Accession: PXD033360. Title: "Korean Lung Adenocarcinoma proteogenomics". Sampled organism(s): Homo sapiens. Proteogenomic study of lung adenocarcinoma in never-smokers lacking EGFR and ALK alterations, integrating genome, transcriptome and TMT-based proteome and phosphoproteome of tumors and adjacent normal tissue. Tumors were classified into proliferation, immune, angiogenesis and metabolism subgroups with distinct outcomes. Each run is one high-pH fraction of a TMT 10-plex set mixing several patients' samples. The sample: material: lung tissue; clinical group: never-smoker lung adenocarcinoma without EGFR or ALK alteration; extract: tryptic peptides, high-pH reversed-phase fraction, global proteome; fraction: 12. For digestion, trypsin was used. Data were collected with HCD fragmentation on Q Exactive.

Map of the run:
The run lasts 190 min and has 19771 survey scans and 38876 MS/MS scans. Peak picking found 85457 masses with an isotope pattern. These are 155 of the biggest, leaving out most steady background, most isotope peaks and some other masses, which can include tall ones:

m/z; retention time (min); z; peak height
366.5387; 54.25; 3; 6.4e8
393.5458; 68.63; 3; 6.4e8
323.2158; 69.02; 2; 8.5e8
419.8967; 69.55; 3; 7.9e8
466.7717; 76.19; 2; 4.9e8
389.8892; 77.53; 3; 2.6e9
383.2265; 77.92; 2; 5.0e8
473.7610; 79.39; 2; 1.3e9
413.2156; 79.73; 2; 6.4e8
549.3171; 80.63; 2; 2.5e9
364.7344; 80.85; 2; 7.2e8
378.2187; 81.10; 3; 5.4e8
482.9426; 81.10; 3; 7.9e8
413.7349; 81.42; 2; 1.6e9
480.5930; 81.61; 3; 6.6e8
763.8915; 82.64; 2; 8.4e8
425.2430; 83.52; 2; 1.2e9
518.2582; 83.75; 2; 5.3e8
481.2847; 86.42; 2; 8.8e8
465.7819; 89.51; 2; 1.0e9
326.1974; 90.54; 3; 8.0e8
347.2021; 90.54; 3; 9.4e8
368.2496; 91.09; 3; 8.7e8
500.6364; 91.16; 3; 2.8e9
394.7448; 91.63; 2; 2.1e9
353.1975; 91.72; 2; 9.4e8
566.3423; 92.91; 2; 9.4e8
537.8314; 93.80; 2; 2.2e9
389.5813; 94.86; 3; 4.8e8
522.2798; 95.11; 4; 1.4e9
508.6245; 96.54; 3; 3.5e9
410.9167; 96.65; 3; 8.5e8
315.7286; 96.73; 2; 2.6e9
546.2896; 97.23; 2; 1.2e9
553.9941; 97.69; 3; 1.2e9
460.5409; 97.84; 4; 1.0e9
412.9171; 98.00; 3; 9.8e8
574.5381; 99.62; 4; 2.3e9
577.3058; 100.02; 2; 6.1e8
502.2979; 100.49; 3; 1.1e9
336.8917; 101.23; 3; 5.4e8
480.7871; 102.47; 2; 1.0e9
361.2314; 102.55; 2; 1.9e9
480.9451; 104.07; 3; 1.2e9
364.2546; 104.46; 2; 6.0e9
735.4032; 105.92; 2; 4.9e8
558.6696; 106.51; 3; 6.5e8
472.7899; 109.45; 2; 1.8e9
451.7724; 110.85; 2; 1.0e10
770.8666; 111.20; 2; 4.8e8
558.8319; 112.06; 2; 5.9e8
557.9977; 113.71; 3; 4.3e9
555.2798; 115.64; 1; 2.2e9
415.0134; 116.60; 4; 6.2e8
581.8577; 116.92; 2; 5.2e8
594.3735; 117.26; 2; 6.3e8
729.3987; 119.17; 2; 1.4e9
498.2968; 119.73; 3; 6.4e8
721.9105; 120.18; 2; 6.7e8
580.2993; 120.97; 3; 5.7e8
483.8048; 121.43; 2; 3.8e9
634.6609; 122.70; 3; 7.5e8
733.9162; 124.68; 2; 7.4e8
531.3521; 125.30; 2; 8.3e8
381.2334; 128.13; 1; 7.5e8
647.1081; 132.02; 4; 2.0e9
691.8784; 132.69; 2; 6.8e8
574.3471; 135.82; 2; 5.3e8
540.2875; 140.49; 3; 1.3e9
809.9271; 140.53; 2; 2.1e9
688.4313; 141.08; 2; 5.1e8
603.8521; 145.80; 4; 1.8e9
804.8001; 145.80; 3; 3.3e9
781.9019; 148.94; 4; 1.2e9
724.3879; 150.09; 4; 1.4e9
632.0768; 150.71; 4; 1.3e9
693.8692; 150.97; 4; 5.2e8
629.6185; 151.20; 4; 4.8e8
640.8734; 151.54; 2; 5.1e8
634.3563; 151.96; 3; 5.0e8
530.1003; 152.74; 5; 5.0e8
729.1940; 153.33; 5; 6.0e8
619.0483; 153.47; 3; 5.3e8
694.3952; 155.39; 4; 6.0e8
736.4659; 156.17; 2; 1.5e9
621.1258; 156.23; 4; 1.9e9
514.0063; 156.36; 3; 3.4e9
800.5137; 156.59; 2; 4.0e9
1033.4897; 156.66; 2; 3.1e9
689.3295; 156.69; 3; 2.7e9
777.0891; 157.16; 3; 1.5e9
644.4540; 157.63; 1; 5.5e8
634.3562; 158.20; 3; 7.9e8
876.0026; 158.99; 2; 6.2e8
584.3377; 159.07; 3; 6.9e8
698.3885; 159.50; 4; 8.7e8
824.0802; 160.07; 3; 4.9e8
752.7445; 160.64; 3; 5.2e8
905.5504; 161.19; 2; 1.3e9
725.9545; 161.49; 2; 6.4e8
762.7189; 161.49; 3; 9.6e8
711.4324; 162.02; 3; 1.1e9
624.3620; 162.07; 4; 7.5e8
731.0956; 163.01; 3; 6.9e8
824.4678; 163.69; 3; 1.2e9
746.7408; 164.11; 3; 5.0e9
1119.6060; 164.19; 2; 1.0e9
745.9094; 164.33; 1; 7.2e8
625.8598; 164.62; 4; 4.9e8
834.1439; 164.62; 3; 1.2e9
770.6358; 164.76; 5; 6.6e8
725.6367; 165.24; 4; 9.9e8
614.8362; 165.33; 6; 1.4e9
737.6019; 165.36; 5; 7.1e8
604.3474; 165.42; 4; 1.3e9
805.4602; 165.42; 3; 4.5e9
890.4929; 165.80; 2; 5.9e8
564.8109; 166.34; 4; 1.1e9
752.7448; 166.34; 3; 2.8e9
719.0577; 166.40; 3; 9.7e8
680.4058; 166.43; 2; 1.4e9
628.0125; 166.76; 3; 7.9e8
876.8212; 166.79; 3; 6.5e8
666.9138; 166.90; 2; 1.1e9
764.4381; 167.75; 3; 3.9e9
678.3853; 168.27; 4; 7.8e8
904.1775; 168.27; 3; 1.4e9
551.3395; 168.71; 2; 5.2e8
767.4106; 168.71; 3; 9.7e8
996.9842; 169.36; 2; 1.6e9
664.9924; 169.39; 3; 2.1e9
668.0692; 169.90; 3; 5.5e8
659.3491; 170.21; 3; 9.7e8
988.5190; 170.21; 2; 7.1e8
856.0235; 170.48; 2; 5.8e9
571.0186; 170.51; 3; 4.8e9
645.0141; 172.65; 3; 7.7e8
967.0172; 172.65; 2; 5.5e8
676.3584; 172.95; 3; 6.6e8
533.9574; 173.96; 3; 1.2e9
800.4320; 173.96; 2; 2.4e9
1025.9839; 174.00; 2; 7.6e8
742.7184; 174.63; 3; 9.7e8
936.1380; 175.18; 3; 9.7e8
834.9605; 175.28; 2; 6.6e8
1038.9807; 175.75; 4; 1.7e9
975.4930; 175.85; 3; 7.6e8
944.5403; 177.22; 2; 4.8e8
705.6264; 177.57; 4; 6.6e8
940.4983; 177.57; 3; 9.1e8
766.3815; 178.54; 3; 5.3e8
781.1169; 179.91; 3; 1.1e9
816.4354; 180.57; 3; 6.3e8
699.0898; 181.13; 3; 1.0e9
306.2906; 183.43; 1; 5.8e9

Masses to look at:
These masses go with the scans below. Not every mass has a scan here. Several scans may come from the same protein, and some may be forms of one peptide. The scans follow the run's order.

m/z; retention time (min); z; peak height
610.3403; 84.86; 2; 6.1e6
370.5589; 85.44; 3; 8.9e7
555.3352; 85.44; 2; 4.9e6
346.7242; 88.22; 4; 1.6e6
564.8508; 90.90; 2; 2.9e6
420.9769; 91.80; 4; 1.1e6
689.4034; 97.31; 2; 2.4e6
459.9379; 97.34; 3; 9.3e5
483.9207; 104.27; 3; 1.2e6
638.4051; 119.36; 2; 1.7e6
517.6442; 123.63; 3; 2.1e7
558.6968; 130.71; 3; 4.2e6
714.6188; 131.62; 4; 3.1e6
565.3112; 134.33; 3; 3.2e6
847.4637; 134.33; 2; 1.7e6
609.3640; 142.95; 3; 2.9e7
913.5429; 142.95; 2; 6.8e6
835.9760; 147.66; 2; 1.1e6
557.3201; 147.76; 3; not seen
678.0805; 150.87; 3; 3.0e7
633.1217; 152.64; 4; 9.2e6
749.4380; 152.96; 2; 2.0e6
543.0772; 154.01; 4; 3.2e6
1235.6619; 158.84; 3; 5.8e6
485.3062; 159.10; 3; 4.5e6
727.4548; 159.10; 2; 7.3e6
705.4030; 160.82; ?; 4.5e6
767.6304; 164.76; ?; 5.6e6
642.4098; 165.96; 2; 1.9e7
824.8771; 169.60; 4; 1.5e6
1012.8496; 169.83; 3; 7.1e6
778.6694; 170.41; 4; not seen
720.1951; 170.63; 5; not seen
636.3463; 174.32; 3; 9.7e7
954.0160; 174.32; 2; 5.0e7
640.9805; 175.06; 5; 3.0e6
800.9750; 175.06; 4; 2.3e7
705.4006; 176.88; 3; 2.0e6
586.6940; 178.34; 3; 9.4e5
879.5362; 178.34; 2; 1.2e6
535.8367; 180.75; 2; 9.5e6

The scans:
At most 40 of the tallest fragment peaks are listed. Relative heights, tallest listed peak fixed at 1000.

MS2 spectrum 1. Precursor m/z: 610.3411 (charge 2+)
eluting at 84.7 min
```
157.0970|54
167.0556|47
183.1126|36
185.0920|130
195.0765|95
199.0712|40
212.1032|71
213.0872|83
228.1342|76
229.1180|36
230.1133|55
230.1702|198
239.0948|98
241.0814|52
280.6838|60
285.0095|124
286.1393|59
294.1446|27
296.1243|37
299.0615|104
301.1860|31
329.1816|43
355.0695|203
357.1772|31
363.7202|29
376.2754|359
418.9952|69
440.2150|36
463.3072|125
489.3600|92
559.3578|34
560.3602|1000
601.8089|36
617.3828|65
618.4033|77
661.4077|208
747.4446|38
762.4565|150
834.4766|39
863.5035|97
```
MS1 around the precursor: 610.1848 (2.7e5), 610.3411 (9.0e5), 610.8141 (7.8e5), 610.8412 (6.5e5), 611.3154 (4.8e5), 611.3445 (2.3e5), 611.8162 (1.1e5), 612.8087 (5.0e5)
Assignment: AGVETTTPSK[TMT6plex]
Confidence in the match: 99%
Matched peaks:
  560.3602 y3
  376.2754 y1
  661.4077 y4
  230.1702 tag ion
  762.4565 y5
  185.0920 internal-PS
  463.3072 y2
  863.5035 y6
  228.1342 b3
  286.1393 internal-GVE
  157.0970 internal-GV
  329.1816 a4
  440.2150 b5-H2O
  229.1180 internal-VE
  357.1772 b4

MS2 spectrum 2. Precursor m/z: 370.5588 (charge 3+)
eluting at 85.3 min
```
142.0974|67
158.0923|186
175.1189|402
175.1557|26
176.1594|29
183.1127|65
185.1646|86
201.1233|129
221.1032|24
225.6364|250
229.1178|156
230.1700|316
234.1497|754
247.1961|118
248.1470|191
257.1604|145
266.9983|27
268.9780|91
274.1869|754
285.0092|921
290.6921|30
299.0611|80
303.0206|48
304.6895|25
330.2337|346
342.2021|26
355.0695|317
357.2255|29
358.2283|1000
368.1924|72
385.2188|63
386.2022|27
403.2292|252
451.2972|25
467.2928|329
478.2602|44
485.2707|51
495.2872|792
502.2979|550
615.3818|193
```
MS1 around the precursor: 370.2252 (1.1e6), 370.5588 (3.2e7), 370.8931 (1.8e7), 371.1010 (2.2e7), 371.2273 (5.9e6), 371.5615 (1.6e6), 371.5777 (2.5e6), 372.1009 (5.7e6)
Assignment: [TMT6plex]-QHLVEVR
Confidence in the match: 99%
Matched peaks:
  358.2283 b1
  495.2872 b2
  274.1869 y2
  502.2979 y4
  175.1189 y1
  330.2337 a1
  467.2928 a2
  230.1700 tag ion
  403.2292 y3
  615.3818 y5
  248.1470 b2++
  158.0923 y1-NH3
  229.1178 internal-VE
  257.1604 y2-NH3
  201.1233 internal-VE-CO
  385.2188 y3-H2O
  485.2707 y4-NH3
  478.2602 b2-NH3
  386.2022 y3-NH3
  342.2021 internal-LVE
  304.6895 b3++

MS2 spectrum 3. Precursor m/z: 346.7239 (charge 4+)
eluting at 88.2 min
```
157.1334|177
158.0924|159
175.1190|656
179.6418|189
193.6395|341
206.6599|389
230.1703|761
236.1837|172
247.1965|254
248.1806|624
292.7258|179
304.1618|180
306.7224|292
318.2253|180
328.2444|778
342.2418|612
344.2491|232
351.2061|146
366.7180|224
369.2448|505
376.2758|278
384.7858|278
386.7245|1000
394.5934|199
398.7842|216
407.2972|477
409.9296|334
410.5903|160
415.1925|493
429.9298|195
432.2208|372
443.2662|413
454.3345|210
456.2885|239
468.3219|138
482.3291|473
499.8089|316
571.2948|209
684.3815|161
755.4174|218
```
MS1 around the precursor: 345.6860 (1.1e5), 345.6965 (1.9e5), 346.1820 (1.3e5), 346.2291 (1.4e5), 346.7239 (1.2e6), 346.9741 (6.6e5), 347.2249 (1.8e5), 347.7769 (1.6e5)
Assignment: [TMT6plex]-RLIALRQER
Confidence in the match: 99%
Matched peaks:
  386.7245 y6++
  230.1703 tag ion
  175.1190 y1
  342.2418 b4++
  415.1925 y3-NH3
  482.3291 b2-NH3
  443.2662 y7++
  432.2208 y3
  193.6395 b1++
  499.8089 y8++
  306.7224 b3++
  755.4174 y6-NH3
  398.7842 b5++
  571.2948 y4-NH3
  318.2253 b6+++
  304.1618 y2
  684.3815 y5-NH3
  158.0924 y1-NH3
  351.2061 y5++
  468.3219 b6-NH3++

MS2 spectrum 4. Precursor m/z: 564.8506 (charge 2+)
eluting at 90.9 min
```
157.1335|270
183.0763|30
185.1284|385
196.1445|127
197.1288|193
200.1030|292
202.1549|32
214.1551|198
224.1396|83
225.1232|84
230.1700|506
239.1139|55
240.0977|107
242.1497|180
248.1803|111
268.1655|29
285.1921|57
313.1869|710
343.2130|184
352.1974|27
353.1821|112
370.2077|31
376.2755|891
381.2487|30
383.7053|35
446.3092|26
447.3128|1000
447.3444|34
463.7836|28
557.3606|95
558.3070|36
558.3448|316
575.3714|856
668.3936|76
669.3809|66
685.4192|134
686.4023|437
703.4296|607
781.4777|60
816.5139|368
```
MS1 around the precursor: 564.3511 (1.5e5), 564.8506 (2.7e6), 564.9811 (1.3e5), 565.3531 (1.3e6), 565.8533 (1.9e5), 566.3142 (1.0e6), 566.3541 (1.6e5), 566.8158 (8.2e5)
Assignment: LAQIQQAK[TMT6plex]
Confidence in the match: 99%
Matched peaks:
  447.3128 y2
  376.2755 y1
  575.3714 y3
  313.1869 b3
  703.4296 y4
  230.1700 tag ion
  686.4023 y4-NH3
  185.1284 b2
  816.5139 y5
  558.3448 y3-NH3
  200.1030 internal-AQ
  157.1335 a2
  214.1551 internal-QI-CO
  242.1497 internal-QI
  685.4192 y4-H2O
  557.3606 y3-H2O
  285.1921 a3
  370.2077 internal-QIQ

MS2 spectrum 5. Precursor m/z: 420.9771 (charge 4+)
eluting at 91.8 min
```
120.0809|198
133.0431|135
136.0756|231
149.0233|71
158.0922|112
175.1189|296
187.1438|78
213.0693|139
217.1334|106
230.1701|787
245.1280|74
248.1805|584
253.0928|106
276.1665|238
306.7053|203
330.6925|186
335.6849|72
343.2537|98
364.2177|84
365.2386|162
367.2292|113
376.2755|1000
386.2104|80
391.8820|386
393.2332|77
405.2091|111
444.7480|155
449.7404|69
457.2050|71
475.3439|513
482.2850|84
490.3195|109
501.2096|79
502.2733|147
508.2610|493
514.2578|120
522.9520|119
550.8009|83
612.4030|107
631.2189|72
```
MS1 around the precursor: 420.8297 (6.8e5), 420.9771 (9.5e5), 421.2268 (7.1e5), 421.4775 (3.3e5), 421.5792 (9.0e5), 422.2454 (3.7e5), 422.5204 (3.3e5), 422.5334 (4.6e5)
Assignment: [TMT6plex]-YDERIDRVETR
Confidence in the match: 99%
Matched peaks:
  230.1701 tag ion
  508.2610 b2
  391.8820 y9+++
  175.1189 y1
  276.1665 y2
  136.0756 imm Y
  330.6925 y5++
  365.2386 a1
  444.7480 y7++
  514.2578 internal-DERI
  158.0922 y1-NH3
  405.2091 y3
  393.2332 b1

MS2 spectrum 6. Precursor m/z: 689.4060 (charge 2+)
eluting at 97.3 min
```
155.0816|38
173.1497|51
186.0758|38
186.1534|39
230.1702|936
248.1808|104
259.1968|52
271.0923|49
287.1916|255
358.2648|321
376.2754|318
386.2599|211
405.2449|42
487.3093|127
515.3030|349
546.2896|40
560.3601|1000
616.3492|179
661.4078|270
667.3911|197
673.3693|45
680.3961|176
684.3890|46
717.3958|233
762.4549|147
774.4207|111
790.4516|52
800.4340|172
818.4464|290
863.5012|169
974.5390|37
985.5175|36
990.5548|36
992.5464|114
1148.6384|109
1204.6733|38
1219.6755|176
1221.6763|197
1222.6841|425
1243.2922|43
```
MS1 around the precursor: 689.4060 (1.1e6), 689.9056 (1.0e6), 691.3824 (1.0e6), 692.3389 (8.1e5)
Relative to scan 1, this peptide measures about 158.13 Da heavier. Shared peaks include that scan's y1, y3, y4, y5 and y6. Moved by the same mass: that scan's b3 to 386.2599 (b2 here), b4 to 515.3030 (b3 here).
Assignment: [TMT6plex]-GVETTTPSK[TMT6plex]
Confidence in the match: 99%
Matched peaks:
  560.3601 y3
  230.1702 tag ion
  515.3030 b3
  358.2648 a2
  376.2754 y1
  818.4464 b6
  661.4078 y4
  287.1916 b1
  717.3958 b5
  386.2599 b2
  616.3492 b4
  680.3961 precursor-H2O++
  800.4340 b6-H2O
  863.5012 y6
  762.4549 y5
  487.3093 a3
  992.5464 y7
  790.4516 a6
  259.1968 a1
  974.5390 y7-H2O

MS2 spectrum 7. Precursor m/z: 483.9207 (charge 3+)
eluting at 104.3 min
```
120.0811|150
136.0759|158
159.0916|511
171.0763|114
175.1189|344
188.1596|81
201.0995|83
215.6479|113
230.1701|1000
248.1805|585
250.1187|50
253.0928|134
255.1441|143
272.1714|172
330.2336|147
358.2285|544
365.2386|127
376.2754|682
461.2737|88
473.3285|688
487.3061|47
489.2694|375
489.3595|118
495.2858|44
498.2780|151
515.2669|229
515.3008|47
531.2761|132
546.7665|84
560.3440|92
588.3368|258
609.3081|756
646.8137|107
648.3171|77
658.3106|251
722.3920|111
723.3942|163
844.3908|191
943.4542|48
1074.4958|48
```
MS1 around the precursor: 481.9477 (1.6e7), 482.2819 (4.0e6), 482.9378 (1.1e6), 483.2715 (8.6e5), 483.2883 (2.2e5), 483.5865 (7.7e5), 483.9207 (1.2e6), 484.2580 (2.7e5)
Assignment: [TMT6plex]-QMVWC[Carbamidomethyl]SRPR isolated at M+1
Confidence in the match: 99%
Matched peaks:
  230.1701 tag ion
  358.2285 b1
  159.0916 imm W
  489.2694 b2
  175.1189 y1
  588.3368 b3
  658.3106 y5-NH3
  844.3908 y6-NH3
  272.1714 y2
  498.2780 y4-NH3
  330.2336 a1
  255.1441 y2-NH3
  560.3440 a3
  461.2737 a2
  943.4542 y7-NH3
  1074.4958 y8-NH3
  515.3008 y4

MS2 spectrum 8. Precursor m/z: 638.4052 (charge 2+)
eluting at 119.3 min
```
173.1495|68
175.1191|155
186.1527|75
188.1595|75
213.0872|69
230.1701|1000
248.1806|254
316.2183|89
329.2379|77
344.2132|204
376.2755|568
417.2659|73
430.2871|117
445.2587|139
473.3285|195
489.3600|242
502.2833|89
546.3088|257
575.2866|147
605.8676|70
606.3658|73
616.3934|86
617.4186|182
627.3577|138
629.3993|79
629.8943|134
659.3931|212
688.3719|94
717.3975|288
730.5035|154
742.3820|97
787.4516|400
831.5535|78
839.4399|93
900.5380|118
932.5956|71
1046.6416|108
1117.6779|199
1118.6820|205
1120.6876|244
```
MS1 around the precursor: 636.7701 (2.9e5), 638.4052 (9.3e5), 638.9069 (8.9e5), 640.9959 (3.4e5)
Assignment: [TMT6plex]-NTTLQIK[TMT6plex]
Confidence in the match: 99%
Matched peaks:
  230.1701 tag ion
  376.2755 y1
  787.4516 b5
  546.3088 b3
  489.3600 y2
  659.3931 b4
  344.2132 b1
  617.4186 y3
  730.5035 y4
  445.2587 b2
  629.8943 precursor-NH3++
  900.5380 b6
  316.2183 a1
  629.3993 precursor-H2O++
  831.5535 y5
  417.2659 a2
  932.5956 y6

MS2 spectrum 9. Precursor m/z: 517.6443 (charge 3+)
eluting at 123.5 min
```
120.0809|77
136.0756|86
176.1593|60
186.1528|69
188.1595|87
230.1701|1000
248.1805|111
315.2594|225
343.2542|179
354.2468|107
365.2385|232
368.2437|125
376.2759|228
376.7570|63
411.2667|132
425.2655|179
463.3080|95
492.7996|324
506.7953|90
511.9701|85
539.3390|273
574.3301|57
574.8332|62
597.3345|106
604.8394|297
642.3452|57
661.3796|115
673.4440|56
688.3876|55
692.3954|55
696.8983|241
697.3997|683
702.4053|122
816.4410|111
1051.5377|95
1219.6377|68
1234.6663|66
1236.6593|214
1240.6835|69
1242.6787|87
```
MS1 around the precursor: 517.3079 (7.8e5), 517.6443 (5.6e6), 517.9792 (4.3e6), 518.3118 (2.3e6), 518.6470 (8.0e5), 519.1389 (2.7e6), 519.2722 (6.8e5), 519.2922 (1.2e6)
Assignment: unknown

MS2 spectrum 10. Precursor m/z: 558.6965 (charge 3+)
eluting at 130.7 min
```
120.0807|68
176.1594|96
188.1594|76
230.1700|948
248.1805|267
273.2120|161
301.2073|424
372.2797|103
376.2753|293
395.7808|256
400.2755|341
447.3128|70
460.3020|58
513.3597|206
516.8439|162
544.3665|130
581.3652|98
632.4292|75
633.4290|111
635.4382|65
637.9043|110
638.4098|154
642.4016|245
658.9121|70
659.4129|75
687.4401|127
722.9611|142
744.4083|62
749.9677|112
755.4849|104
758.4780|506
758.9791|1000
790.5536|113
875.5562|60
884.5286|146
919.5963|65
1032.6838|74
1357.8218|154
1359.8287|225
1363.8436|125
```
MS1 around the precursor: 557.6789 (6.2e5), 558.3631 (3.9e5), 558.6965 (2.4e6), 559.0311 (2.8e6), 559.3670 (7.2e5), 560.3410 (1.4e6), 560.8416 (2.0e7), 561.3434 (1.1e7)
Assignment: [TMT6plex]-AVLELEGK[TMT6plex]K[TMT6plex]
Confidence in the match: 99%
Matched peaks:
  230.1700 tag ion
  301.2073 b1
  400.2755 b2
  376.2753 y1
  395.7808 y3++
  642.4016 b4
  513.3597 b3
  516.8439 y5++
  273.2120 a1
  638.4098 y7++ iso1
  884.5286 b6
  687.4401 y8++
  790.5536 y3
  637.9043 y7++
  755.4849 b5
  372.2797 a2
  581.3652 y6++
  1032.6838 y5
  919.5963 y4
  460.3020 y4++

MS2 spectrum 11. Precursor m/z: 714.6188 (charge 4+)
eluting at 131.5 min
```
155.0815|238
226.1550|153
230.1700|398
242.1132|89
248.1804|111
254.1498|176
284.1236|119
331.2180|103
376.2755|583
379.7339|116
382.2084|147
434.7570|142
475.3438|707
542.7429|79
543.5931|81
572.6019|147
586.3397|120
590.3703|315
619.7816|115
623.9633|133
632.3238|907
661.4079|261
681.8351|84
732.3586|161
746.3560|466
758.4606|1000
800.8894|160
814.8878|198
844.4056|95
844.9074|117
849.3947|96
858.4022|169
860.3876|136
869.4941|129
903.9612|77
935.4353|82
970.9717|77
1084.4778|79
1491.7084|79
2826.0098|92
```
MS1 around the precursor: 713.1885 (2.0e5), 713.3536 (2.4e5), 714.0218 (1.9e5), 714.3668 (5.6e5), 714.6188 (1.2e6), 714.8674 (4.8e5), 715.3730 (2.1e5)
Assignment: [TMT6plex]-TWDWRETGTEHSPGVQPADVK[TMT6plex] isolated at M+1
Confidence in the match: 99%
Matched peaks:
  758.4606 y5
  632.3238 b3
  475.3438 y2
  376.2755 y1
  746.3560 b10++
  230.1700 tag ion
  590.3703 y3
  661.4079 y4
  155.0815 internal-PG
  814.8878 b11++
  254.1498 internal-PGV
  858.4022 b12++
  382.2084 internal-PGVQ
  572.6019 b12+++
  434.7570 y6-H2O++
  623.9633 b14+++
  869.4941 y6-NH3
  284.1236 internal-PAD
  379.7339 y5++
  331.2180 b1
  849.3947 b12-H2O++
  242.1132 internal-SPG
  681.8351 b9++
  935.4353 b14++
  543.5931 b11+++
  1491.7084 b10

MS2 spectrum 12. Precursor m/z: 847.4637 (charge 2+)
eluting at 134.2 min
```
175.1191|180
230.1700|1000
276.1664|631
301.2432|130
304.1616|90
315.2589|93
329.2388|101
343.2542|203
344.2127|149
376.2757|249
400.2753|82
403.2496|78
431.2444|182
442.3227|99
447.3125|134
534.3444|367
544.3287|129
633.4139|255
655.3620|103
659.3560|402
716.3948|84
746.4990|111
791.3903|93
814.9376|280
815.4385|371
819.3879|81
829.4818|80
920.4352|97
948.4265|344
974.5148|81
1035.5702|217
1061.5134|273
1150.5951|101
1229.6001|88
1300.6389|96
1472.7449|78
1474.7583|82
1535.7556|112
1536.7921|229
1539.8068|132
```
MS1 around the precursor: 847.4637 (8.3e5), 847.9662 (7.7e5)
Assignment: [TMT6plex]-NSLDC[Carbamidomethyl]EIVSAK[TMT6plex]
Confidence in the match: 99%
Matched peaks:
  230.1700 tag ion
  659.3560 b4
  534.3444 y3
  948.4265 b6
  1061.5134 b7
  633.4139 y4
  376.2757 y1
  1035.5702 y7
  431.2444 b2
  344.2127 b1
  447.3125 y2
  544.3287 b3
  746.4990 y5
  1150.5951 y8
  920.4352 a6
  1300.6389 b10-H2O
  791.3903 a5
  1229.6001 b9-H2O
  819.3879 b5
  403.2496 a2

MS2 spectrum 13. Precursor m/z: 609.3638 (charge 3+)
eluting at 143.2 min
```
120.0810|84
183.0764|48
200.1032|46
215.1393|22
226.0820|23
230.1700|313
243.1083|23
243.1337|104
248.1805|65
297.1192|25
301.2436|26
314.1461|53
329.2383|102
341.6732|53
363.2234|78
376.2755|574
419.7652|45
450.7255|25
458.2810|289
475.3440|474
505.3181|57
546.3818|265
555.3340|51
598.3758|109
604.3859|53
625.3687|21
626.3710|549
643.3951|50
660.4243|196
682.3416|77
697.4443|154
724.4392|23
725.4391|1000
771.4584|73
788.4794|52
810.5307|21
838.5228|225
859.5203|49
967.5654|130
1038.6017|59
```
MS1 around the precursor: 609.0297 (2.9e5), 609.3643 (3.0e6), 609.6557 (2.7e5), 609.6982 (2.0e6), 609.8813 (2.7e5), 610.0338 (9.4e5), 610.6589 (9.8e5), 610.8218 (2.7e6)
Assignment: [TMT6plex]-VEPAVIEAQNAVK[TMT6plex]
Confidence in the match: 99%
Matched peaks:
  725.4391 b5
  376.2755 y1
  626.3710 b4
  475.3440 y2
  230.1700 tag ion
  458.2810 b2
  546.3818 y3
  838.5228 b6
  660.4243 y4
  697.4443 a5
  967.5654 b7
  598.3758 a4
  243.1337 internal-IE
  329.2383 b1
  771.4584 y5-NH3
  1038.6017 b8
  314.1461 internal-AQN
  788.4794 y5
  555.3340 b3
  643.3951 y4-NH3
  859.5203 y6
  200.1032 internal-AQ
  301.2436 a1
  243.1083 internal-QN
  215.1393 internal-IE-CO
  810.5307 a6

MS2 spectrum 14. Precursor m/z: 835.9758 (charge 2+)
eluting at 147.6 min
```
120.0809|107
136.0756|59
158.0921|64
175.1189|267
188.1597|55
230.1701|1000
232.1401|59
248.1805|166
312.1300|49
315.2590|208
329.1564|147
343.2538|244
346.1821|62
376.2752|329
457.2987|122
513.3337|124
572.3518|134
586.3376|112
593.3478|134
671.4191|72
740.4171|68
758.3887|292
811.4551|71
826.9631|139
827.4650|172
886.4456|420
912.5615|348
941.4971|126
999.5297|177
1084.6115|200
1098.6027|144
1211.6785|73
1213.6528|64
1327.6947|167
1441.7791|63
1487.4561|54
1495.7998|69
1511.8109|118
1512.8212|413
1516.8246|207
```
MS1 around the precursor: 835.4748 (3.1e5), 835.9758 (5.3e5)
Assignment: [TMT6plex]-LNEGDQIVLINGR isolated at M+1
Confidence in the match: 99%
Matched peaks:
  230.1701 tag ion
  886.4456 b6
  912.5615 y8
  758.3887 b5
  175.1189 y1
  343.2538 b1
  315.2590 a1
  1084.6115 y10
  999.5297 b7
  827.4650 precursor-NH3++ iso1
  1327.6947 y12
  329.1564 y3-NH3
  1098.6027 b8
  826.9631 precursor-NH3++
  572.3518 y5
  457.2987 b2
  586.3376 b3
  1211.6785 b9
  671.4191 y6
  158.0921 y1-NH3
  1213.6528 y11
  346.1821 y3
  232.1401 y2

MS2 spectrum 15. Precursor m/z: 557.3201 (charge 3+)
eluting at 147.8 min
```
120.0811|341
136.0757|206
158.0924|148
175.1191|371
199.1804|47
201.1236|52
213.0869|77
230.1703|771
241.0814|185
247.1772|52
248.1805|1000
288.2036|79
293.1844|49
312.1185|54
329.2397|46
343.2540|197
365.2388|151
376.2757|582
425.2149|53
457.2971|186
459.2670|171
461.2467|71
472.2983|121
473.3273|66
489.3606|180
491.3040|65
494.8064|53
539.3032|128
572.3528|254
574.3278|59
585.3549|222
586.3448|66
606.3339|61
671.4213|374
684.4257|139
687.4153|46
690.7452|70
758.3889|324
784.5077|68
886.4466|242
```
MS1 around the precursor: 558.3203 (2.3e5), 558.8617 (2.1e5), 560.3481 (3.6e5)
Assignment: [TMT6plex]-LNEGDQIVLINGR
Confidence in the match: 99%
Matched peaks:
  230.1703 tag ion
  671.4213 y6
  175.1191 y1
  758.3889 b5
  572.3528 y5
  886.4466 b6
  343.2540 b1
  457.2971 b2
  459.2670 y4
  158.0924 y1-NH3
  784.5077 y7
  586.3448 b3

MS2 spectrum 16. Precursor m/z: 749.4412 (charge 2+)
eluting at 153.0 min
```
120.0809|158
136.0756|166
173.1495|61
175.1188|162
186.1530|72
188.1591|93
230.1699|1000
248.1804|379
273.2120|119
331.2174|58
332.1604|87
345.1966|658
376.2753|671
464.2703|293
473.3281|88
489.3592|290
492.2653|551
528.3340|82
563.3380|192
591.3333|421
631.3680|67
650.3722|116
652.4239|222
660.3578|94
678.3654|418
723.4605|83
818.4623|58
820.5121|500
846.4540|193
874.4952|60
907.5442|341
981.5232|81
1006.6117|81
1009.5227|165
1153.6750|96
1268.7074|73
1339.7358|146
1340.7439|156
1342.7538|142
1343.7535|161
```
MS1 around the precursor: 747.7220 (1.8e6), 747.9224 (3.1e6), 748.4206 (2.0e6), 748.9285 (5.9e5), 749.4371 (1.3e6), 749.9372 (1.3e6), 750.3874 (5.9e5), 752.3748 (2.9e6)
Assignment: [TMT6plex]-DFVSPAYLK[TMT6plex]
Confidence in the match: 99%
Matched peaks:
  230.1699 tag ion
  376.2753 y1
  345.1966 b1
  492.2653 b2
  820.5121 y5
  591.3333 b3
  678.3654 b4
  907.5442 y6
  464.2703 a2
  489.3592 y2
  652.4239 y3
  846.4540 b6
  563.3380 a3
  136.0756 imm Y
  1009.5227 b7
  120.0809 imm F
  650.3722 a4
  1153.6750 y8
  660.3578 b4-H2O
  332.1604 internal-PAY
  723.4605 y4
  1006.6117 y7
  981.5232 a7
  818.4623 a6

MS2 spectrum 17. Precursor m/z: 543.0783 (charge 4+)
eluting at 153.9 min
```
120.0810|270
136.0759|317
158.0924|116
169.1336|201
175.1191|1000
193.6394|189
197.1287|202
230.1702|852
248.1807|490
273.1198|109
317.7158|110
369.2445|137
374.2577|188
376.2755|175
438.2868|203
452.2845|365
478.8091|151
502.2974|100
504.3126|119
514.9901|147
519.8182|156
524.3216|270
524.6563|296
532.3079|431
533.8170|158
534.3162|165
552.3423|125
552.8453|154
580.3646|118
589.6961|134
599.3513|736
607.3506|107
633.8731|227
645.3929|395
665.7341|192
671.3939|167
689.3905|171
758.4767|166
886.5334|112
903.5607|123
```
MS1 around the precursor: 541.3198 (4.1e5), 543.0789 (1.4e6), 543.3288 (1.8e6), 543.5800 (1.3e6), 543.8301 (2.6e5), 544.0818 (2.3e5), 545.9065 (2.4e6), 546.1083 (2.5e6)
Assignment: [TMT6plex]-RYLLQYFK[TMT6plex]PVIDR
Confidence in the match: 99%
Matched peaks:
  175.1191 y1
  230.1702 tag ion
  599.3513 y5
  532.3079 b2-NH3
  645.3929 b3-NH3
  452.2845 b5++
  136.0759 imm Y
  524.6563 b8+++ iso1
  120.0810 imm F
  524.3216 b8+++
  633.8731 y8++
  197.1287 internal-PV
  169.1336 internal-PV-CO
  665.7341 b12+++
  193.6394 b1++
  689.3905 y9-NH3++
  758.4767 b4-NH3
  534.3162 b6++ iso1
  533.8170 b6++
  552.8453 y7++ iso1
  478.8091 y6++
  589.6961 b10+++
  552.3423 y7++
  903.5607 b5
  158.0924 y1-NH3
  886.5334 b5-NH3
  273.1198 y2-NH3
  607.3506 b7++
  502.2974 y4

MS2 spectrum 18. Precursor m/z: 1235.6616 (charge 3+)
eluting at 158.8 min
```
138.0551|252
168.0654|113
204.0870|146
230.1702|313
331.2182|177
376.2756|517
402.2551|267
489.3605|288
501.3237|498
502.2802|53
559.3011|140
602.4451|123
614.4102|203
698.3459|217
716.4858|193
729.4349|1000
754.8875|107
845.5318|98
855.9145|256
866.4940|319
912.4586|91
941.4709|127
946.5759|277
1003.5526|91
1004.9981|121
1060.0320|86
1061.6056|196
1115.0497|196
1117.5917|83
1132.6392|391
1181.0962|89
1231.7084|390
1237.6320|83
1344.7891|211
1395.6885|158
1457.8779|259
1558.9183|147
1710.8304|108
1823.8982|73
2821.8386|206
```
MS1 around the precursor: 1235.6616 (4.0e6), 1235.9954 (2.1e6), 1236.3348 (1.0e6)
Assignment: [TMT6plex]-TAVIDHHNYDISDLGQHTLIVADTENLLK[TMT6plex] isolated at M+1
Confidence in the match: 95%
Matched peaks:
  729.4349 b5
  376.2756 y1
  501.3237 b3
  1132.6392 y8
  1231.7084 y9
  866.4940 b6
  230.1702 tag ion
  489.3605 y2
  946.5759 y6
  402.2551 b2
  1457.8779 y11
  855.9145 b13++
  698.3459 b10++
  1344.7891 y10
  614.4102 b4
  1061.6056 y7
  1115.0497 b18-H2O++
  716.4858 y4
  331.2182 b1
  1395.6885 b10
  1558.9183 y12
  559.3011 b8++
  602.4451 y3
  1004.9981 b16++
  1710.8304 b13
  754.8875 b11++
  845.5318 y5
  1003.5526 b7
  912.4586 b14++
  1117.5917 b8
  1823.8982 b14
  502.2802 b7++

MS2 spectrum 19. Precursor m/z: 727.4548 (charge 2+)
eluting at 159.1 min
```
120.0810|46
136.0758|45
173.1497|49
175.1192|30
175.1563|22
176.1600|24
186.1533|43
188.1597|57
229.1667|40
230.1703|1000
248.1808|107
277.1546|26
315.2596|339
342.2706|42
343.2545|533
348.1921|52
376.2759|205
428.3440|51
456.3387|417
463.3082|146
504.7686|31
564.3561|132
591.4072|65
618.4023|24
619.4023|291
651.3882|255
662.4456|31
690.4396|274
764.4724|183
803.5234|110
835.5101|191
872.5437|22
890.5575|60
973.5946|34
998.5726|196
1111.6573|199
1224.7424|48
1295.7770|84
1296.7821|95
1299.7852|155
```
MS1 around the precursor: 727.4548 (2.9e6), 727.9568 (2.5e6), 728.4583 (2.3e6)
Assignment: [TMT6plex]-ILYALSTSK[TMT6plex]
Confidence in the match: 99%
Matched peaks:
  230.1703 tag ion
  343.2545 b1
  456.3387 b2
  315.2596 a1
  619.4023 b3
  690.4396 b4
  651.3882 y4
  376.2759 y1
  1111.6573 y8
  998.5726 y7
  835.5101 y6
  764.4724 y5
  463.3082 y2
  564.3561 y3
  803.5234 b5
  591.4072 a3
  890.5575 b6
  348.1921 internal-LYA
  428.3440 a2
  136.0758 imm Y
  973.5946 b7-H2O
  662.4456 a4
  277.1546 internal-LY
  872.5437 b6-H2O

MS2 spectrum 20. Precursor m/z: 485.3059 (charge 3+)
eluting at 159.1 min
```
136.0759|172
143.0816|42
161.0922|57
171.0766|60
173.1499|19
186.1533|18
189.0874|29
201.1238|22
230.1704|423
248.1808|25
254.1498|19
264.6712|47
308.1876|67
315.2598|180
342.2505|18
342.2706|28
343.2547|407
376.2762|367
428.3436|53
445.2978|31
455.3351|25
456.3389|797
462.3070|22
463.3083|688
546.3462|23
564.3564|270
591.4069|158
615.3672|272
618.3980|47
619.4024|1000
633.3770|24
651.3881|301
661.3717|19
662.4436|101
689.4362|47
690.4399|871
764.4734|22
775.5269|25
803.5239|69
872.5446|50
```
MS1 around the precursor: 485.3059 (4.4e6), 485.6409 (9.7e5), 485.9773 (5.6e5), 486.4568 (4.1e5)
Same neutral mass as scan 19, at another charge and at about the same time. Recurring here: scan 19's b3, b4, b5, y1, y2, y3, y4 and y5.
Assignment: [TMT6plex]-ILYALSTSK[TMT6plex]
Confidence in the match: 99%
Matched peaks:
  619.4024 b3
  690.4399 b4
  456.3389 b2
  463.3083 y2
  230.1704 tag ion
  343.2547 b1
  376.2762 y1
  651.3881 y4
  564.3564 y3
  315.2598 a1
  136.0759 imm Y
  591.4069 a3
  662.4436 a4
  803.5239 b5
  171.0766 internal-ST-H2O
  161.0922 internal-ST-CO
  428.3436 a2
  872.5446 b6-H2O
  445.2978 y2-H2O
  189.0874 internal-ST
  775.5269 a5
  633.3770 y4-H2O
  546.3462 y3-H2O
  764.4734 y5
  201.1238 internal-LS

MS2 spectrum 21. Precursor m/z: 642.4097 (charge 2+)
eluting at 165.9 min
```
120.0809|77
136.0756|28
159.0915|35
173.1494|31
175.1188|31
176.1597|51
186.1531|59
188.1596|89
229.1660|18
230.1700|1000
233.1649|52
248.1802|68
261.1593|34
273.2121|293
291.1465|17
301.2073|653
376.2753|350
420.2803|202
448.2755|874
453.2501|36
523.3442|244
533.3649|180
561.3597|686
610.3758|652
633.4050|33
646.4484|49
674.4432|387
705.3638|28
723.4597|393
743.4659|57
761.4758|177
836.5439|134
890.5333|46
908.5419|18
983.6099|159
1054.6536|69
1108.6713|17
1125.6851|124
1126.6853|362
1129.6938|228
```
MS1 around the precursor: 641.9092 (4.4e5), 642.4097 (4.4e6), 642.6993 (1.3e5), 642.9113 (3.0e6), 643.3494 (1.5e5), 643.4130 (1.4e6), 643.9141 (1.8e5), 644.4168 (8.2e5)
Assignment: [TMT6plex]-AFIISFK[TMT6plex]
Confidence in the match: 99%
Matched peaks:
  230.1700 tag ion
  448.2755 b2
  561.3597 b3
  301.2073 b1
  610.3758 y3
  723.4597 y4
  674.4432 b4
  376.2753 y1
  273.2121 a1
  523.3442 y2
  420.2803 a2
  533.3649 a3
  761.4758 b5
  983.6099 y6
  836.5439 y5
  120.0809 imm F
  743.4659 b5-H2O
  233.1649 internal-FI-CO
  646.4484 a4
  890.5333 b6-H2O
  261.1593 internal-FI
  633.4050 precursor-H2O++
  908.5419 b6

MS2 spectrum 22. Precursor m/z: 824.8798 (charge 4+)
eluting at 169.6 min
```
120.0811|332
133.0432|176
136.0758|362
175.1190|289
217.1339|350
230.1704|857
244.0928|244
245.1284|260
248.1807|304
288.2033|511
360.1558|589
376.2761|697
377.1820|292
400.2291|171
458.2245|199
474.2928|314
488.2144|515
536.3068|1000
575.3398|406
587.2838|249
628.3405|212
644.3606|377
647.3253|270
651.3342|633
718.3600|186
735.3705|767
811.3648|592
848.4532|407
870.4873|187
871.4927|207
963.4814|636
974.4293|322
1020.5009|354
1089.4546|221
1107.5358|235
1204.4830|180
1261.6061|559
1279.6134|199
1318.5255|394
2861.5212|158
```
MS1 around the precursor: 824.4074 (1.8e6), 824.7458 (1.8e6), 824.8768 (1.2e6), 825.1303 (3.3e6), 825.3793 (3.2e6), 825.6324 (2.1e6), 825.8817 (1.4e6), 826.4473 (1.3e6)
Assignment: [TMT6plex]-PFTC[Carbamidomethyl]LDGSATIPFDQVNDDYC[Carbamidomethyl]DC[Carbamidomethyl]K[TMT6plex]
Confidence in the match: 99%
Matched peaks:
  536.3068 y2
  230.1704 tag ion
  735.3705 b4
  376.2761 y1
  963.4814 b6
  651.3342 y3
  811.3648 y4
  360.1558 internal-PFD
  1261.6061 b10-H2O
  488.2144 internal-PFDQ
  848.4532 b5
  575.3398 b3
  1318.5255 y8
  136.0758 imm Y
  1020.5009 b7
  217.1339 internal-PF-CO
  120.0811 imm F
  974.4293 y5
  474.2928 b2
  245.1284 internal-PF
  587.2838 internal-PFDQV
  244.0928 internal-DQ
  1107.5358 b8
  1089.4546 y6
  1279.6134 b10
  1204.4830 y7
  133.0432 imm C(cam)

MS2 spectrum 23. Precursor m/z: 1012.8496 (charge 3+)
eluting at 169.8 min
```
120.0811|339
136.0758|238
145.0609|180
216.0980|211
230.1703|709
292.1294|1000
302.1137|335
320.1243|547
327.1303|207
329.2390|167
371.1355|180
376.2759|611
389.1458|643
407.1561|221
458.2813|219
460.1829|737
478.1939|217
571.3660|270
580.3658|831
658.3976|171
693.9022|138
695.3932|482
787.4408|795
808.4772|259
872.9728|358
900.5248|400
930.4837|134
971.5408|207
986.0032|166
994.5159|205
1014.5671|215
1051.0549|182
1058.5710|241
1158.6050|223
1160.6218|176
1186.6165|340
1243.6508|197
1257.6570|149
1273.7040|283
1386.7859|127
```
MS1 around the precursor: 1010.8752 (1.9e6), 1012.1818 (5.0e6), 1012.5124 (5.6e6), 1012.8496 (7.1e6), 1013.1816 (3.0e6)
Assignment: [TMT6plex]-VELSEINGDAGSN[Deamidated]YINASYIDGFK[TMT6plex] isolated at M+1
Confidence in the match: 50%
Could also be: [TMT6plex]-VELSEINGDAGSNYINASYIDGFK[TMT6plex] isolated at M+2, probability 35%
Matched peaks under the best match:
  580.3658 y3
  787.4408 b5
  230.1703 tag ion
  376.2759 y1
  320.1243 internal-DGF
  695.3932 y4
  900.5248 b6
  1186.6165 b9
  120.0811 imm F
  571.3660 b3
  808.4772 y5
  1058.5710 y7
  136.0758 imm Y
  458.2813 b2
  1014.5671 b7
  216.0980 internal-AGS
  971.5408 y6
  1243.6508 y9
  145.0609 internal-GS
  658.3976 b4
  329.2390 b1
  1257.6570 b10

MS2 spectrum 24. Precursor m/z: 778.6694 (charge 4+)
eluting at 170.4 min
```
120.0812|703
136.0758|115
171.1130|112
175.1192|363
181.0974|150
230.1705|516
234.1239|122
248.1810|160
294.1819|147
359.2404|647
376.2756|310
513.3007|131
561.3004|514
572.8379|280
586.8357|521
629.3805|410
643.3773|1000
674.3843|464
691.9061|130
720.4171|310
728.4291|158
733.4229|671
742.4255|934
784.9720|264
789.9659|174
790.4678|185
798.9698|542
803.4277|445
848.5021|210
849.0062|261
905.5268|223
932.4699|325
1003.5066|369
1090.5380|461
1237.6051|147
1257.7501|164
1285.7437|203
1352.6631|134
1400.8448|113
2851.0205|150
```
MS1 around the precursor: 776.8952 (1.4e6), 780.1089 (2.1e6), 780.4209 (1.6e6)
Assignment: [TMT6plex]-SIIM[Oxidation]RENFIPTIVNFSAEEISDAIR isolated at M+1
Confidence in the match: 80%
Could also be: [TMT6plex]-SIIMRENFIP[Oxidation]TIVNFSAEEISDAIR isolated at M+1, probability 5%
Matched peaks under the best match:
  120.0812 imm F
  359.2404 y3
  230.1705 tag ion
  561.3004 y5
  674.3843 y6
  1090.5380 y10
  803.4277 y7
  1003.5066 y9
  175.1192 y1
  932.4699 y8
  1285.7437 b9-CH4SO
  1237.6051 y11

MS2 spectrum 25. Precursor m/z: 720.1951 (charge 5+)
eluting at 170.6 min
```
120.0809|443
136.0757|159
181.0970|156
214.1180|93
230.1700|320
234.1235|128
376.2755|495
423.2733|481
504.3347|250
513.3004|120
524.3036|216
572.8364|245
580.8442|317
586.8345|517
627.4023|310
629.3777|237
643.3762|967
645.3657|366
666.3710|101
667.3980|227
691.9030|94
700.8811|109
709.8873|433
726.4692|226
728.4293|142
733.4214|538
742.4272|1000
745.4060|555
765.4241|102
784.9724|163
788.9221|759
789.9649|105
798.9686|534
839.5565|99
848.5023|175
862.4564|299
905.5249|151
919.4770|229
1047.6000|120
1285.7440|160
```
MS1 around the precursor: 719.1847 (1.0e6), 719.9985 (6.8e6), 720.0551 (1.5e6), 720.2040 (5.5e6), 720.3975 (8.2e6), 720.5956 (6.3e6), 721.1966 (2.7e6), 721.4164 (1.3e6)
Assignment: [TMT6plex]-SIIM[Oxidation]RENFIPTIVNFSAEEISDAIREK[TMT6plex]
Confidence in the match: 90%
Matched peaks:
  788.9221 y12++
  745.4060 y11++
  376.2755 y1
  423.2733 y5++
  120.0809 imm F
  709.8873 y10++
  645.3657 y9++
  230.1700 tag ion
  580.8442 y8++
  862.4564 y13++
  919.4770 y14++
  524.3036 y7++
  1285.7440 b9-CH4SO
  1047.6000 y7
  700.8811 y10-H2O++
  765.4241 b11-H2O++
  666.3710 b9-H2O++
  214.1180 internal-VN

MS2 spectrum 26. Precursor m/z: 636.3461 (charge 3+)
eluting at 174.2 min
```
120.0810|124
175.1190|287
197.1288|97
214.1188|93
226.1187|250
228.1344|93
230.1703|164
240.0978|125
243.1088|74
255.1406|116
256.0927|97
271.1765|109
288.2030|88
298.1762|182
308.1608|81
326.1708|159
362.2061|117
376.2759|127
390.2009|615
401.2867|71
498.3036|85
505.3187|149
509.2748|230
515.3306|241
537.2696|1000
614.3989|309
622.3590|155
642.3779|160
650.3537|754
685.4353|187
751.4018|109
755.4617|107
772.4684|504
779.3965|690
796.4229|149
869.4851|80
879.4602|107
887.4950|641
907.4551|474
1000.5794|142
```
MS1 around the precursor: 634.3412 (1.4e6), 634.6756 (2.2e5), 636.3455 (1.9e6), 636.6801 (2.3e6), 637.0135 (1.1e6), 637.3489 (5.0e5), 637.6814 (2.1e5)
Assignment: [TMT6plex]-C[Carbamidomethyl]FLEQIDSAVNIIR
Confidence in the match: 99%
Matched peaks:
  537.2696 b2
  650.3537 b3
  779.3965 b4
  887.4950 y8
  390.2009 b1
  772.4684 y7
  907.4551 b5
  614.3989 y5
  175.1190 y1
  515.3306 y4
  509.2748 a2
  685.4353 y6
  230.1703 tag ion
  622.3590 a3
  1000.5794 y9
  120.0810 imm F
  362.2061 a1
  751.4018 a4
  271.1765 y2-NH3
  879.4602 a5
  228.1344 internal-NI
  214.1188 internal-VN
  288.2030 y2
  498.3036 y4-NH3
  869.4851 y8-H2O
  401.2867 y3

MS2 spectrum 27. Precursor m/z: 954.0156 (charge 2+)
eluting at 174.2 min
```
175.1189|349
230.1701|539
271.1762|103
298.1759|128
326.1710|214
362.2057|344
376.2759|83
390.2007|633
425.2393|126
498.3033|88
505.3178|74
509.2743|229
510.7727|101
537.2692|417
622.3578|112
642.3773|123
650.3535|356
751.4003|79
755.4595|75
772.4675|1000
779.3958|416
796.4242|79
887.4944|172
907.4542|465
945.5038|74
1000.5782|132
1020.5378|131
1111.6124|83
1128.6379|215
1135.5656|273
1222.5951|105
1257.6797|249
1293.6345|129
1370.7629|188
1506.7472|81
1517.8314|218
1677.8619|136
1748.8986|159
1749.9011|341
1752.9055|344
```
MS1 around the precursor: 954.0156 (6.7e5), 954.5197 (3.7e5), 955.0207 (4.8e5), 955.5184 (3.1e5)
Same neutral mass as scan 26, at another charge and at about the same time. Shared peaks include scan 26's b2, b3, b4, b5, y1, y7, y8 and y9.
Assignment: [TMT6plex]-C[Carbamidomethyl]FLEQIDSAVNIIR
Confidence in the match: 99%
Matched peaks:
  772.4675 y7
  390.2007 b1
  230.1701 tag ion
  907.4542 b5
  537.2692 b2
  779.3958 b4
  650.3535 b3
  175.1189 y1
  362.2057 a1
  1135.5656 b7
  1257.6797 y11
  509.2743 a2
  1517.8314 y13
  1128.6379 y10
  1370.7629 y12
  887.4944 y8
  1000.5782 y9
  1020.5378 b6
  1293.6345 b9
  622.3578 a3
  1222.5951 b8
  271.1762 y2-NH3
  498.3033 y4-NH3
  1111.6124 y10-NH3
  1506.7472 b11
  751.4003 a4
  945.5038 precursor-NH3++

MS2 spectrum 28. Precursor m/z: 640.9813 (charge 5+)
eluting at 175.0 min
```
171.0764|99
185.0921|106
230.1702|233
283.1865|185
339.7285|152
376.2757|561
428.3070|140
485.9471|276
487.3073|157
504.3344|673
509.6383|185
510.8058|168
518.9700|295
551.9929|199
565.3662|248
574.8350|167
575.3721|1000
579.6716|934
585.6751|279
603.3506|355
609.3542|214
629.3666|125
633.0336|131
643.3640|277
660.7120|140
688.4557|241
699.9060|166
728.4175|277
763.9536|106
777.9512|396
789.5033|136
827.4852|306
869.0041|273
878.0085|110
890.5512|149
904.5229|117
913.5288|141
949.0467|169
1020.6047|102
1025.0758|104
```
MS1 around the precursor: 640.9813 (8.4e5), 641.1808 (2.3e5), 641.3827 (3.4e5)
Assignment: [TMT6plex]-VVHLLNDQHLGVVTAATSLITTLAQK[TMT6plex]
Confidence in the match: 99%
Matched peaks:
  575.3721 y3
  504.3344 y2
  376.2757 y1
  777.9512 b12++
  827.4852 b13++
  518.9700 b12+++
  585.6751 b14+++
  643.3640 b9++
  728.4175 b11++
  485.9471 b11+++
  869.0041 b14-H2O++
  565.3662 b3
  688.4557 y4
  230.1702 tag ion
  609.3542 b15+++
  551.9929 b13+++
  283.1865 b3++
  949.0467 b16++
  510.8058 b7++
  574.8350 b8++
  699.9060 b10++
  487.3073 y2-NH3
  339.7285 b4++
  890.5512 y6
  913.5288 b15++
  428.3070 b2
  789.5033 y5
  633.0336 b16+++
  904.5229 b15-H2O++
  878.0085 b14++
  1020.6047 b7

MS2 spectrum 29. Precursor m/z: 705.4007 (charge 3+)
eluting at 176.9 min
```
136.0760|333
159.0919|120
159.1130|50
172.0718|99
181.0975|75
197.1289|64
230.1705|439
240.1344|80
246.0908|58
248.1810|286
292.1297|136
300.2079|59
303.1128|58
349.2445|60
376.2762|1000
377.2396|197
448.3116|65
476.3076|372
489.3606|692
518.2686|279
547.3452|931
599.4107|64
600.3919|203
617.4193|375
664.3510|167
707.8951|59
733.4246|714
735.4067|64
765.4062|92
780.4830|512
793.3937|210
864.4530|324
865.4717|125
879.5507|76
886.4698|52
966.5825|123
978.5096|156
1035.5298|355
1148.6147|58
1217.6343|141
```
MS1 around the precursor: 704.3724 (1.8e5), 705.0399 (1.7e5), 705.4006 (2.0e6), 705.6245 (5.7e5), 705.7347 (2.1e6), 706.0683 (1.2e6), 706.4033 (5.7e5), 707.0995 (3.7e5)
Assignment: [TMT6plex]-FVAWMNGLSVYQIK[TMT6plex]
Confidence in the match: 99%
Matched peaks:
  376.2762 y1
  547.3452 b3
  733.4246 b4
  489.3606 y2
  780.4830 y4
  230.1705 tag ion
  617.4193 y3
  476.3076 b2
  1035.5298 b7
  136.0760 imm Y
  600.3919 y3-NH3
  377.2396 b1
  978.5096 b6
  1217.6343 b9-H2O
  292.1297 internal-YQ
  966.5825 y6
  159.0919 imm W
  172.0718 internal-NG
  879.5507 y5
  448.3116 a2
  599.4107 y3-H2O
  349.2445 a1
  246.0908 internal-MN
  1148.6147 b8
  303.1128 internal-MNG

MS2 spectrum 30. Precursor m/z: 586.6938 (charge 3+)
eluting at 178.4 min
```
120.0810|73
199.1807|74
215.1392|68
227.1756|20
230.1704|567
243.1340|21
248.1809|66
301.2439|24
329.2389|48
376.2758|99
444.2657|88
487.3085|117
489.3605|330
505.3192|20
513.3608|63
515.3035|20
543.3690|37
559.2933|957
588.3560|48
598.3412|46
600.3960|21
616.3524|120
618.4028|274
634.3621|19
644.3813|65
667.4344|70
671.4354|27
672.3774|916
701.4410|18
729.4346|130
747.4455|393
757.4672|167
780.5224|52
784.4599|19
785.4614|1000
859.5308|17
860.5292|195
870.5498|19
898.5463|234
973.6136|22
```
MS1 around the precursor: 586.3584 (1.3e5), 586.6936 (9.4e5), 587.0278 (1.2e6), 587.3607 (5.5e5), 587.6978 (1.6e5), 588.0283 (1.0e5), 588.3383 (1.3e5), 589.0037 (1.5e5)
Assignment: [TMT6plex]-VDDLLIIEEK[TMT6plex]I
Confidence in the match: 99%
Matched peaks:
  785.4614 b5
  559.2933 b3
  672.3774 b4
  230.1704 tag ion
  747.4455 y4
  489.3605 y2
  618.4028 y3
  898.5463 b6
  860.5292 y5
  757.4672 a5
  729.4346 y4-H2O
  616.3524 internal-EEK[TMT6plex]
  487.3085 y6++
  444.2657 b2
  199.1807 internal-LL-CO
  215.1392 internal-IE-CO
  644.3813 a4
  329.2389 b1
  598.3412 internal-EEK[TMT6plex]-H2O
  301.2439 a1
  973.6136 y6
  600.3960 y8++
  243.1340 internal-IE
  227.1756 internal-LL
  870.5498 a6

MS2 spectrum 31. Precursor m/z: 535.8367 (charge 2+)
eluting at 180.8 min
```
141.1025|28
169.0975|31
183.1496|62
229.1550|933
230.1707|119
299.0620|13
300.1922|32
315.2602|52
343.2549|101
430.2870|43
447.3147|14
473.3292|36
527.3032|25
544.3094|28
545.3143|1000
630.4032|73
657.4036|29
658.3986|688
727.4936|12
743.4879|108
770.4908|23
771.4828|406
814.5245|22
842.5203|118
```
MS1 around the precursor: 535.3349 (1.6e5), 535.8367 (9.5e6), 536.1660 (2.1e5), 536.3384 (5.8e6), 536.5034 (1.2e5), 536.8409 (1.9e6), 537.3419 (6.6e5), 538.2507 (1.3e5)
Assignment: [TMT6plex]-LSDLLAPI
Confidence in the match: 99%
Matched peaks:
  545.3143 b3
  229.1550 y2
  658.3986 b4
  771.4828 b5
  230.1707 tag ion
  842.5203 b6
  743.4879 a5
  343.2549 b1
  630.4032 a4
  315.2602 a1
  430.2870 b2
  300.1922 y3
  169.0975 internal-AP
  141.1025 internal-AP-CO
  527.3032 b3-H2O
  814.5245 a6

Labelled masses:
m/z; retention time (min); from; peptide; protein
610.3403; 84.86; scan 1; AGVETTTPSK[TMT6plex]; IGLC2 (or a close relative)
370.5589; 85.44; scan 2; [TMT6plex]-QHLVEVR; DYNC1H1
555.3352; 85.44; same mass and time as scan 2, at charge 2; [TMT6plex]-QHLVEVR; DYNC1H1
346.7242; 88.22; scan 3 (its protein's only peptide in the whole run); [TMT6plex]-RLIALRQER; RSRC1 (rests on one peptide)
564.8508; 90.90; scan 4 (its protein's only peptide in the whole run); LAQIQQAK[TMT6plex]; STAU1 (or a close relative) (rests on one peptide)
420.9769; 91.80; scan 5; [TMT6plex]-YDERIDRVETR; DYNC1H1
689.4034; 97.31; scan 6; [TMT6plex]-GVETTTPSK[TMT6plex]; IGLC2 (or a close relative)
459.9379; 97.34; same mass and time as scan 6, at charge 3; [TMT6plex]-GVETTTPSK[TMT6plex]; IGLC2 (or a close relative)
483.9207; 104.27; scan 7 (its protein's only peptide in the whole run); [TMT6plex]-QMVWC[Carbamidomethyl]SRPR isolated at M+1; VPS16 (rests on one peptide)
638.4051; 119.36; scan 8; [TMT6plex]-NTTLQIK[TMT6plex]; CAP1
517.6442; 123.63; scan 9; unlabelled; -
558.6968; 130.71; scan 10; [TMT6plex]-AVLELEGK[TMT6plex]K[TMT6plex]; CAP1
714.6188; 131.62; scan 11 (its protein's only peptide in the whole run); [TMT6plex]-TWDWRETGTEHSPGVQPADVK[TMT6plex] isolated at M+1; AAMDC (rests on one peptide)
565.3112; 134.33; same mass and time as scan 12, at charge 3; [TMT6plex]-NSLDC[Carbamidomethyl]EIVSAK[TMT6plex]; CAP1
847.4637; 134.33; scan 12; [TMT6plex]-NSLDC[Carbamidomethyl]EIVSAK[TMT6plex]; CAP1
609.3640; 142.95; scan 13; [TMT6plex]-VEPAVIEAQNAVK[TMT6plex]; DYNC1H1
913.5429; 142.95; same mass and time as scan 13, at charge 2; [TMT6plex]-VEPAVIEAQNAVK[TMT6plex]; DYNC1H1
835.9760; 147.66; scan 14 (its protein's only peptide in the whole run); [TMT6plex]-LNEGDQIVLINGR isolated at M+1; PTPN3 (rests on one peptide)
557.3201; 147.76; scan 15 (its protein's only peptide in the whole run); [TMT6plex]-LNEGDQIVLINGR; PTPN3 (rests on one peptide)
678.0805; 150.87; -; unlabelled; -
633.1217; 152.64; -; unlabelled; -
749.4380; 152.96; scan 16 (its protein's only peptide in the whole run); [TMT6plex]-DFVSPAYLK[TMT6plex]; GDE1 (rests on one peptide)
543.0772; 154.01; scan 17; [TMT6plex]-RYLLQYFK[TMT6plex]PVIDR; ERAP2
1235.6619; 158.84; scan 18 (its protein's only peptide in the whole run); [TMT6plex]-TAVIDHHNYDISDLGQHTLIVADTENLLK[TMT6plex] isolated at M+1; DDOST (rests on one peptide)
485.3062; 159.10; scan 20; [TMT6plex]-ILYALSTSK[TMT6plex]; ERAP2
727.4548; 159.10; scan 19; [TMT6plex]-ILYALSTSK[TMT6plex]; ERAP2
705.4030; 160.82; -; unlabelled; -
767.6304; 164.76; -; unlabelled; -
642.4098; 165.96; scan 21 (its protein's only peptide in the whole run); [TMT6plex]-AFIISFK[TMT6plex]; PPCS (rests on one peptide)
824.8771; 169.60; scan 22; [TMT6plex]-PFTC[Carbamidomethyl]LDGSATIPFDQVNDDYC[Carbamidomethyl]DC[Carbamidomethyl]K[TMT6plex]; PRKCSH
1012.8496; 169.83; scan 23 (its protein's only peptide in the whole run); [TMT6plex]-VELSEINGDAGSN[Deamidated]YINASYIDGFK[TMT6plex] isolated at M+1 (uncertain); PTPRC (rests on one peptide)
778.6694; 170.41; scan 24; [TMT6plex]-SIIM[Oxidation]RENFIPTIVNFSAEEISDAIR isolated at M+1 (site uncertain); DYNC1H1
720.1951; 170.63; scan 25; [TMT6plex]-SIIM[Oxidation]RENFIPTIVNFSAEEISDAIREK[TMT6plex]; DYNC1H1
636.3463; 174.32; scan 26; [TMT6plex]-C[Carbamidomethyl]FLEQIDSAVNIIR; OAS2
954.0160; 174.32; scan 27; [TMT6plex]-C[Carbamidomethyl]FLEQIDSAVNIIR; OAS2
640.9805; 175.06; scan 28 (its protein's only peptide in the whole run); [TMT6plex]-VVHLLNDQHLGVVTAATSLITTLAQK[TMT6plex]; AP2A2 (rests on one peptide)
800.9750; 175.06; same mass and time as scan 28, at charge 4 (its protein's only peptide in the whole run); [TMT6plex]-VVHLLNDQHLGVVTAATSLITTLAQK[TMT6plex]; AP2A2 (rests on one peptide)
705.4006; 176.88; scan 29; [TMT6plex]-FVAWMNGLSVYQIK[TMT6plex]; DYNC1H1
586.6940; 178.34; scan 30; [TMT6plex]-VDDLLIIEEK[TMT6plex]I; DYNC1H1
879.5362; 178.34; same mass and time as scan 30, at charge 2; [TMT6plex]-VDDLLIIEEK[TMT6plex]I; DYNC1H1
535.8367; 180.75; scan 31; [TMT6plex]-LSDLLAPI; CAP1

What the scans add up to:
- Scans 1 and 6: 2 peptides of Immunoglobulin lambda constant 2 (IGLC2, P0DOY2). These scans cover residues 51-60 of its 106 residues. Each could also come from a close relative.
- Scans 2, 5, 13, 24, 25, 29 and 30: 7 peptides of Cytoplasmic dynein 1 heavy chain 1 (DYNC1H1, Q14204). These scans cover residues 553-563, 847-857, 2949-2962, 3285-3297, 3302-3308 and 3340-3366 of its 4646 residues.
- Scans 8, 10, 12 and 31: 4 peptides of Adenylyl cyclase-associated protein 1 (CAP1, Q01518). These scans cover residues 101-108, 320-328, 358-364 and 423-433 of its 475 residues.
- Scans 17, 19 and 20: 2 peptides of Endoplasmic reticulum aminopeptidase 2 (ERAP2, Q6P179). These scans cover residues 724-736 and 824-832 of its 960 residues.